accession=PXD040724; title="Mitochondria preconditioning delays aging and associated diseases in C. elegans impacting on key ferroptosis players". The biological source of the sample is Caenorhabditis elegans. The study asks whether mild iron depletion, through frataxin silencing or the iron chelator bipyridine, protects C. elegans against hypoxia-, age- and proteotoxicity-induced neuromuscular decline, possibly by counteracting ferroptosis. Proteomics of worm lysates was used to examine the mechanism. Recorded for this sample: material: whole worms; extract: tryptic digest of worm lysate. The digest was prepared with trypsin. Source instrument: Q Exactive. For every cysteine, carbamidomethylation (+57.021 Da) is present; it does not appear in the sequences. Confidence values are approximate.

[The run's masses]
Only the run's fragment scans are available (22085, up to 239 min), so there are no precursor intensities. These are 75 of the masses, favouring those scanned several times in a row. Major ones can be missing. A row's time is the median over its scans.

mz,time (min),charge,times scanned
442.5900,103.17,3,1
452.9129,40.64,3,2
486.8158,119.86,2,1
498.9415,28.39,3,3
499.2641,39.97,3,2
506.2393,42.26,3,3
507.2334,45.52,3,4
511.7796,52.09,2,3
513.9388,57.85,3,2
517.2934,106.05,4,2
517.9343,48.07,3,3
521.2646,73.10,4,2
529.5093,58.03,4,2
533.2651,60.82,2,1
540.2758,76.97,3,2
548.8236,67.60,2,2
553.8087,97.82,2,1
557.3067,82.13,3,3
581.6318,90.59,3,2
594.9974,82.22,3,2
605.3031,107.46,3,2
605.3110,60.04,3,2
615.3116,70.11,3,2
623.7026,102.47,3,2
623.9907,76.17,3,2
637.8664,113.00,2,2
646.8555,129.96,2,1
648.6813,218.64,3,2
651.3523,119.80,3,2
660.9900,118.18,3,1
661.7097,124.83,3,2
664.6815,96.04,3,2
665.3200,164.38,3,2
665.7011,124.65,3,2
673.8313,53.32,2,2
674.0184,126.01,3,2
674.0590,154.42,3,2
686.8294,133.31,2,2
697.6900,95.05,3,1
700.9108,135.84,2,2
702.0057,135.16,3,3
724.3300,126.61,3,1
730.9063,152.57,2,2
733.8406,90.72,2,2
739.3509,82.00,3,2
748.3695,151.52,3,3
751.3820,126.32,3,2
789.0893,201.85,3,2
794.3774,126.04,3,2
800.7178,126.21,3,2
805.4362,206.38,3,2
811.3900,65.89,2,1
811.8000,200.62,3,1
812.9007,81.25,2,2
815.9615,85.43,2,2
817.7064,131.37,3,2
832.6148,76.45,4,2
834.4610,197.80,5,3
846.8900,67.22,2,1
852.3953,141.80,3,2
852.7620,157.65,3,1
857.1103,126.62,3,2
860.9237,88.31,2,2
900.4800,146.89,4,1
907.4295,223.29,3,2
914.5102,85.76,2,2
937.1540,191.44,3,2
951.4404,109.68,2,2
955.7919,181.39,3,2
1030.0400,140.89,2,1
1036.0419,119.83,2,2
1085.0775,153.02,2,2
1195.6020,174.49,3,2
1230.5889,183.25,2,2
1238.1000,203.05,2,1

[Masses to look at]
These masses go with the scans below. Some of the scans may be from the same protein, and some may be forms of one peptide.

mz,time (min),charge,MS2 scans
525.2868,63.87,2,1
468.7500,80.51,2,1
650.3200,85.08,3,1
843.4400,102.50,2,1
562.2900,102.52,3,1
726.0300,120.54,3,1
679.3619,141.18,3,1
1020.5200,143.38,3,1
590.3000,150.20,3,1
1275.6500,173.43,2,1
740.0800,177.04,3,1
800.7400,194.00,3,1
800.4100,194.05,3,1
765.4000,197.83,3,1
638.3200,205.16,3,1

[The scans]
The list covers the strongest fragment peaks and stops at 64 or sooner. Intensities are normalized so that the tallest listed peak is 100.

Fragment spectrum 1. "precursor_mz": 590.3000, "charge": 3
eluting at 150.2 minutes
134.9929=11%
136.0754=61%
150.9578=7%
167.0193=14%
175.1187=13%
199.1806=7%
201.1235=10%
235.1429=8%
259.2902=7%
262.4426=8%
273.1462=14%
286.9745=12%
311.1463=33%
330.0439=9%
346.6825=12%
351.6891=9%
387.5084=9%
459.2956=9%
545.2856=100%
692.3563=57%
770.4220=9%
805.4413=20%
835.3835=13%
Plausible peptides: {"AAGLTDVDGYIFPCLR via the M+1 peak": "90%"}
Annotation: 545.2856: y4, 136.0754: imm(Y), 692.3563: y5, 805.4413: y6, 273.1462: y4(2+), 175.1187: y1, 346.6825: y5(2+)

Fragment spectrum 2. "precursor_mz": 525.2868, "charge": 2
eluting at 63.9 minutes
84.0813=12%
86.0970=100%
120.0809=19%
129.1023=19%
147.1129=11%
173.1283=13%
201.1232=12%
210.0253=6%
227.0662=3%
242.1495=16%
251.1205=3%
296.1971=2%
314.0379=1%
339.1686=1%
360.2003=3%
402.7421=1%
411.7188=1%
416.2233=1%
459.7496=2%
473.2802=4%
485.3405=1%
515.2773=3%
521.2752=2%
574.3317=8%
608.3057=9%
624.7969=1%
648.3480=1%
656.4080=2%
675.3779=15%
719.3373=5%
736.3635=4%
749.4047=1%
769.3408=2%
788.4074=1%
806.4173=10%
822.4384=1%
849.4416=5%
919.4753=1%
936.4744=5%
Plausible peptides: {"LSLQSSMGVK": "99%"}
Annotation: 86.0970: imm(L/I), 129.1023: y1-H2O, 242.1495: internal LQ, 173.1283: a2, 84.0813: imm(K-NH3), 201.1232: b2, 147.1129: y1, 608.3057: y6, 936.4744: y9, 719.3373: y7-NH3, 849.4416: y8, 736.3635: y7, 296.1971: b3-H2O, 521.2752: y5, 416.2233: y8-H2O(2+)

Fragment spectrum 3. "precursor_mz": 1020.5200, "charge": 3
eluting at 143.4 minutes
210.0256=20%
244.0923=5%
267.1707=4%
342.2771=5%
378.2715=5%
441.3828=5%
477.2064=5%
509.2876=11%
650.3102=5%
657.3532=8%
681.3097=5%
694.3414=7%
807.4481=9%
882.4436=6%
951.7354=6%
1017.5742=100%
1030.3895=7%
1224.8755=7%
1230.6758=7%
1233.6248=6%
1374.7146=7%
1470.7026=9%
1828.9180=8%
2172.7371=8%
Plausible peptides: {"AETGGGEGVEVLKNEPFDNVPLLNGQFTK": "60%"}
Annotation: 1017.5742: y9, 509.2876: y9(2+), 1470.7026: b15, 807.4481: y7, 1230.6758: y11, 694.3414: y6, 244.0923: internal NE

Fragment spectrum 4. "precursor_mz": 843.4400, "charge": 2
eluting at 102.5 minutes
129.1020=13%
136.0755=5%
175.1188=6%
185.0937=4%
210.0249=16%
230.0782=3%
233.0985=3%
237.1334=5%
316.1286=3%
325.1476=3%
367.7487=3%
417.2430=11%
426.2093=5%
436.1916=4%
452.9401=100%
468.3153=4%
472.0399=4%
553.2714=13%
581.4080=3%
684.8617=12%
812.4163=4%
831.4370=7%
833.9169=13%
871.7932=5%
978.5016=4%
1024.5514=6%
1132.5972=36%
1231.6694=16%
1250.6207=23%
Plausible peptides: {"SAGTHVSTLWLDIER via the M+1 peak": "90%"}
Annotation: 1132.5972: y9, 1250.6207: b12-H2O, 1231.6694: y10, 553.2714: b6, 833.9169: parent-H2O(2+), 684.8617: y11(2+), 417.2430: y3, 831.4370: y6, 175.1188: y1, 237.1334: internal HV, 436.1916: b5-H2O

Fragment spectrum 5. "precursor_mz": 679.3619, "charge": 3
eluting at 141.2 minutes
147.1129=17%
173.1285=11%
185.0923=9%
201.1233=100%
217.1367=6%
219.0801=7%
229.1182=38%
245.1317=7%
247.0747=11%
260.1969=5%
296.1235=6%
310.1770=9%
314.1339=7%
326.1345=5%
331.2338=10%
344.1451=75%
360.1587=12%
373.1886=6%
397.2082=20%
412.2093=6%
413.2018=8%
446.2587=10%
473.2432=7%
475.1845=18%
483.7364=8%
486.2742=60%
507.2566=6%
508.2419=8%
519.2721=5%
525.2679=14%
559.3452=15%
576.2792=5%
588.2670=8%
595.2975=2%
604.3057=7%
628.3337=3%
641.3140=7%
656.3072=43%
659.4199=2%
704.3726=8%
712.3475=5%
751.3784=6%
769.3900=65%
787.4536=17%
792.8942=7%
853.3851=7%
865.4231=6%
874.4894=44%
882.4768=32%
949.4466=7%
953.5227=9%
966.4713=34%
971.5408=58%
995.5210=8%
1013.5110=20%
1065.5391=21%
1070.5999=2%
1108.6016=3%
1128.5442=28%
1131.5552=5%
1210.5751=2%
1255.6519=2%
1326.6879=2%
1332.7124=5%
Plausible peptides: {"LSNFNKFDVPSEVLDALK": "99%"}
Annotation: 201.1233: b2, 486.2742: y9(2+), 971.5408: y9, 874.4894: y8, 966.4713: b8, 1065.5391: b9, 787.4536: y7, 147.1129: y1, 559.3452: y5, 173.1285: a2, 331.2338: y3, 446.2587: y4, 185.0923: internal PS, 953.5227: y9-H2O, 413.2018: internal VPSE, 704.3726: b6, 483.7364: b8(2+), 314.1339: internal PSE, 949.4466: b8-NH3, 641.3140: internal PSEVLD, 296.1235: internal PSE-H2O, 1332.7124: y12, 260.1969: y2, 576.2792: b5, 1070.5999: y10
Probably mixed in: DLDMLLMQSYK [z=2] - 229.1182: b2, 310.1770: y2, 344.1451: b3, 397.2082: y3, 475.1845: b4, 525.2679: y4, 588.2670: b5, 656.3072: y5, 769.3900: y6, 882.4768: y7, 1013.5110: y8, 1128.5442: y9

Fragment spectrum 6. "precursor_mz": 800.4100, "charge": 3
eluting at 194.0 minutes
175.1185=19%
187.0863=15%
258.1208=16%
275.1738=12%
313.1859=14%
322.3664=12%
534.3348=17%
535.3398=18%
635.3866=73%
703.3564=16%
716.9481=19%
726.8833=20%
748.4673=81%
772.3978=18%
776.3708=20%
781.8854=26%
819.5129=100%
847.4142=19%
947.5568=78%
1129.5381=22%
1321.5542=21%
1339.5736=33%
Plausible peptides: {"AWTDCLDKDSFIQAITVFIR": "90%"}
Annotation: 819.5129: y7, 748.4673: y6, 947.5568: y8, 635.3866: y5, 1339.5736: b11, 1321.5542: b11-H2O, 175.1185: y1, 534.3348: y4, 258.1208: b2, 313.1859: internal IQA

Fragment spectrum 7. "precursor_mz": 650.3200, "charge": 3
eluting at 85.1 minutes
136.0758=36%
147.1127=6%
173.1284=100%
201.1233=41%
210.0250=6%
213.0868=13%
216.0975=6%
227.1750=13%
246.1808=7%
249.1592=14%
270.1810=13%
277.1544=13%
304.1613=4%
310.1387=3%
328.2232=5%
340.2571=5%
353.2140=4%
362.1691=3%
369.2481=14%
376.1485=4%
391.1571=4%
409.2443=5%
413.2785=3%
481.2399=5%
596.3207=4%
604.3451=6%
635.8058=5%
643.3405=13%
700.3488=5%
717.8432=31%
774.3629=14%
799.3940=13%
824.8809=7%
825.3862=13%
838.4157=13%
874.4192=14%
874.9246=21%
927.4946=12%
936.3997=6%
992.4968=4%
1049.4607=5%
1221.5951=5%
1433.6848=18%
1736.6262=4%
Plausible peptides: {"TVVTNPDYMKENFYVK via the M+1 peak": "98%"}
Annotation: 173.1284: a2, 201.1233: b2, 136.0758: imm(Y), 874.9246: y14(2+)+i, 1433.6848: y11, 874.4192: y14(2+), 774.3629: y12(2+), 825.3862: y13(2+)+i, 213.0868: internal PD, 799.3940: y6, 927.4946: y7, 246.1808: y2, 824.8809: y13(2+), 216.0975: internal TN, 147.1127: y1, 1221.5951: y9, 409.2443: y3, 376.1485: internal PDY

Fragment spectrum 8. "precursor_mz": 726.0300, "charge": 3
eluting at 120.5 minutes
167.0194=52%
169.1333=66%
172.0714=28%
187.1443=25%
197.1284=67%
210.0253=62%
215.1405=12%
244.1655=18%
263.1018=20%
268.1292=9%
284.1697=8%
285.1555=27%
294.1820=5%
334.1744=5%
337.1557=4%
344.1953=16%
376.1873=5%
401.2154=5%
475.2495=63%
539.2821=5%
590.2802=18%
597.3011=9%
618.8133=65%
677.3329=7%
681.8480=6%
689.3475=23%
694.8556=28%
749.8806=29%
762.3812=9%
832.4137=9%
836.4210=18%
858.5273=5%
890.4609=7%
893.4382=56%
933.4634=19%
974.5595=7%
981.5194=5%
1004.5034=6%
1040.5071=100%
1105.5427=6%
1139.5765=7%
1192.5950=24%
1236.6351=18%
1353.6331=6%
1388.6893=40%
Plausible peptides: {"NGIDFIQPVSTATFQCIHK": "99%"}
Annotation: 1388.6893: y12, 749.8806: y13-H2O(2+), 694.8556: y12(2+), 172.0714: b2, 285.1555: b3, 1192.5950: y10, 933.4634: y7, 832.4137: y6, 268.1292: b3-NH3, 284.1697: y2, 1004.5034: y8, 1105.5427: y9, 376.1873: internal IDF

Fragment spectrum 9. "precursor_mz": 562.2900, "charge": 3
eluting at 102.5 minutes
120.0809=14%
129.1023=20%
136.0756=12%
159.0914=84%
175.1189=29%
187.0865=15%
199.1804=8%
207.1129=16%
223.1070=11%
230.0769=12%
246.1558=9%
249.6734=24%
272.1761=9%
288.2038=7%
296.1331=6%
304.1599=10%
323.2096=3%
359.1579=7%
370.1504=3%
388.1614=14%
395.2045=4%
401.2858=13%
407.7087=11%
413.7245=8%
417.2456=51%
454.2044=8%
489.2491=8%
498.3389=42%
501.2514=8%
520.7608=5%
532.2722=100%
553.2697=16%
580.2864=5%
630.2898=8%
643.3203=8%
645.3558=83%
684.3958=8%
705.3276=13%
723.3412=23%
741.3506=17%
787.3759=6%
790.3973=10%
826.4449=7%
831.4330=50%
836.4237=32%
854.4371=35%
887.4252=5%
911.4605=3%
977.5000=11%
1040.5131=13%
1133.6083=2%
Plausible peptides: {"SAGTHVSTLWLDIER": "99%"}
Annotation: 532.2722: y4, 159.0914: imm(W), 645.3558: y5, 417.2456: y3, 831.4330: y6, 854.4371: b9, 836.4237: b9-H2O, 175.1189: y1, 723.3412: b8-H2O, 741.3506: b8, 553.2697: b6, 1040.5131: b10, 407.7087: y6-NH3(2+), 304.1599: y2, 454.2044: b5, 826.4449: a9, 296.1331: internal GTH, 520.7608: b10(2+), 395.2045: internal GTHV

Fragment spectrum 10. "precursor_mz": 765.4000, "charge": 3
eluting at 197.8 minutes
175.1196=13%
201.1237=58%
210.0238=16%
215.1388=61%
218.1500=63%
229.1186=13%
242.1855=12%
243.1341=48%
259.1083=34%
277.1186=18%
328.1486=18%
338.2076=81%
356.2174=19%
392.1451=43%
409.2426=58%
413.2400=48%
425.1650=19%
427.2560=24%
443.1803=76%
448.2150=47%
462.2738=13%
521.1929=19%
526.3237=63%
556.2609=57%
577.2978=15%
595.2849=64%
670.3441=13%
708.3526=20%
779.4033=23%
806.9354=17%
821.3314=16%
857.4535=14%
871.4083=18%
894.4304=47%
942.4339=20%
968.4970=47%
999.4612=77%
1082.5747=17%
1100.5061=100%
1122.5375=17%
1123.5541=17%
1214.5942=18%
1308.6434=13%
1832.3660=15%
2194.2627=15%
Plausible peptides: {"ELLAVPETDLLTGAYMDMLKA": "90%"}
Annotation: 1100.5061: y10, 338.2076: b3-H2O, 999.4612: y9, 443.1803: internal PETD, 218.1500: y2, 526.3237: b5, 215.1388: a2, 201.1237: y2-NH3, 409.2426: b4-H2O, 556.2609: internal PETDL, 243.1341: b2, 968.4970: b9, 427.2560: b4, 942.4339: y8, 708.3526: y6, 356.2174: b3, 871.4083: y7, 328.1486: internal PET, 577.2978: y5, 462.2738: y4, 229.1186: internal DL, 242.1855: internal LK

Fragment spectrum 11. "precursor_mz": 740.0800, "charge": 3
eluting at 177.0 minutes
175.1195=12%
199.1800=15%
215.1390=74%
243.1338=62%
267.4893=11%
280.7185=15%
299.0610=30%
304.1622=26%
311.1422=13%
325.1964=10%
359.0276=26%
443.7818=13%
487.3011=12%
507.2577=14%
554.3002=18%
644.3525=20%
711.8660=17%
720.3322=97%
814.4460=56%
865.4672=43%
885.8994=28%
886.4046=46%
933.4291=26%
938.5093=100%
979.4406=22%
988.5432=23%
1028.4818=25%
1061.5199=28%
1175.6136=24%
Plausible peptides: {"ELVFTGLVALLKDSEDVNVR via the M+1 peak": "90%"}
Annotation: 938.5093: y17(2+), 215.1390: a2, 243.1338: b2, 814.4460: y15(2+), 1061.5199: y9, 933.4291: y8, 644.3525: y11(2+), 487.3011: y4, 175.1195: y1

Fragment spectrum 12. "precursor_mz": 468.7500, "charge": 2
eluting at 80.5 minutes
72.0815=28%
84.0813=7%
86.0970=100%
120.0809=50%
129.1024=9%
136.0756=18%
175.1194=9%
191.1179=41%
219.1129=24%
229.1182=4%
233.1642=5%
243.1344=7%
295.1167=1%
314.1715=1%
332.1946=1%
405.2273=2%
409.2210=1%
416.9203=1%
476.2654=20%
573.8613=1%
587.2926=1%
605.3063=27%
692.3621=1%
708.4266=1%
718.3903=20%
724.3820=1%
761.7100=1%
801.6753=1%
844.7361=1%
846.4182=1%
Plausible peptides: {"AFIEAMVR": "99%"}
Annotation: 86.0970: imm(L/I), 120.0809: imm(F), 191.1179: a2, 72.0815: imm(V), 605.3063: y5, 219.1129: b2, 476.2654: y4, 718.3903: y6, 175.1194: y1, 243.1344: internal IE, 405.2273: y3, 314.1715: internal IEA, 587.2926: y5-H2O, 332.1946: b3

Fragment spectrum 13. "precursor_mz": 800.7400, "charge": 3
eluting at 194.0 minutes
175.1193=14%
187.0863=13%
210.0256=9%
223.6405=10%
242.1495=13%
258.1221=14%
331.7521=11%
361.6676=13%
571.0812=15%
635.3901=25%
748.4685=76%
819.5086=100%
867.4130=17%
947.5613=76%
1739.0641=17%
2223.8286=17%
Plausible peptides: {"AWTDCLDKDSFIQAITVFIR via the M+1 peak": "90%"}
Annotation: 819.5086: y7, 947.5613: y8, 748.4685: y6, 635.3901: y5, 258.1221: b2, 175.1193: y1, 242.1495: internal IQ

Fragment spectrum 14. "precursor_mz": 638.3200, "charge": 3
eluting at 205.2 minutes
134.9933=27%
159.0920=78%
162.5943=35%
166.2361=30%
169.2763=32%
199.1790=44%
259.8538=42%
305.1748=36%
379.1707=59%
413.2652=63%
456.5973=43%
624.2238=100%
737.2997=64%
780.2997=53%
Plausible peptides: {"LLWPYLLEFICCER via the M+1 peak": "60%"}
Annotation: 624.2238: y4, 159.0920: imm(W), 737.2997: y5, 199.1790: a2

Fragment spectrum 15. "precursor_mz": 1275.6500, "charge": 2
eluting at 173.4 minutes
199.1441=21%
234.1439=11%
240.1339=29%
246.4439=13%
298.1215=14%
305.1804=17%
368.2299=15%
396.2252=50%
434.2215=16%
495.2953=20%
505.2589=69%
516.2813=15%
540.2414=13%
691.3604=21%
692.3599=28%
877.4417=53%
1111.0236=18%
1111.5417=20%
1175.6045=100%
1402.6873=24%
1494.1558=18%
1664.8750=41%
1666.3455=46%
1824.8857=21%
Plausible peptides: {"VVLPMSVEEYQVGQLWSVAEASK via the M+1 peak": "75%", "VVLPMSVEEYQ(+0.98)VGQLWSVAEASK": "15%"}
Deamidation and a 13C precursor both add about 1 Da.
Annotation, assuming the first: 1175.6045: y11, 505.2589: y5, 877.4417: y8, 692.3599: y7+i, 691.3604: y7, 199.1441: b2, 1111.0236: y20-NH3(2+), 305.1804: y3, 434.2215: y4, 234.1439: y2

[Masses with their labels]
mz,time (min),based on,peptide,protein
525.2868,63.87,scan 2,LSLQSSMGVK,CYTH domain-containing protein (Q20034)
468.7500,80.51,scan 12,AFIEAMVR,lys-4
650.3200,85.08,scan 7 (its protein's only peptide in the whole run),TVVTNPDYMKENFYVK via the M+1 peak,Phosphatidylinositol transfer protein N-terminal domain-containing protein (Q965T2) (rests on one peptide)
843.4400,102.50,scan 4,SAGTHVSTLWLDIER via the M+1 peak,lys-4
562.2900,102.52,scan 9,SAGTHVSTLWLDIER,lys-4
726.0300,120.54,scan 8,NGIDFIQPVSTATFQCIHK,lys-4
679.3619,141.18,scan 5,LSNFNKFDVPSEVLDALK,CYTH domain-containing protein (Q20034)
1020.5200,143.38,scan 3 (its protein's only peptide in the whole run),AETGGGEGVEVLKNEPFDNVPLLNGQFTK (uncertain),"Phosphatidylinositol transfer protein N-terminal domain-containing protein (Q965T2), if the peptide is right (rests on one peptide)"
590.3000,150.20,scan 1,AAGLTDVDGYIFPCLR via the M+1 peak,lys-4
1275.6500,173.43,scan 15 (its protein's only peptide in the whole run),VVLPMSVEEYQVGQLWSVAEASK via the M+1 peak (uncertain),Phosphatidylinositol transfer protein N-terminal domain-containing protein (Q965T2) (rests on one peptide)
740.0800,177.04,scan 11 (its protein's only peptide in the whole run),ELVFTGLVALLKDSEDVNVR via the M+1 peak,hpo-27 (rests on one peptide)
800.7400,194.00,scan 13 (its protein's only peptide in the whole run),AWTDCLDKDSFIQAITVFIR via the M+1 peak,hpo-27 (rests on one peptide)
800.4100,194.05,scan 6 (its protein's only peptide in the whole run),AWTDCLDKDSFIQAITVFIR,hpo-27 (rests on one peptide)
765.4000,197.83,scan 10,ELLAVPETDLLTGAYMDMLKA,CYTH domain-containing protein (Q20034)
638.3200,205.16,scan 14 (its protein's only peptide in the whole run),LLWPYLLEFICCER via the M+1 peak (uncertain),"hpo-27, if the peptide is right (rests on one peptide)"

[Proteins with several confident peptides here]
- Scans 1, 4, 8, 9 and 12: 4 peptides of LYSozyme (lys-4, Q20964). These scans cover residues 19-37, 67-82, 101-115 and 127-134 of its 214 residues.
- Scans 2, 5 and 10: 3 peptides of CYTH domain-containing protein (CELE_F35D11.4, Q20034). These scans cover residues 74-101 and 154-174 of its 174 residues.
- Scans 6, 11 and 13: 2 peptides of Maestro heat-like repeat-containing protein family member 1 homolog (hpo-27, K8ERU3). These scans cover residues 1412-1431 and 1735-1754 of its 1768 residues. Scan 14 may belong here too.
- Scans 7 and 15: 2 peptides of Phosphatidylinositol transfer protein N-terminal domain-containing protein (CELE_Y54F10AR.1, Q965T2). These scans cover residues 8-30 and 101-116 of its 270 residues. Scan 3 may belong here too.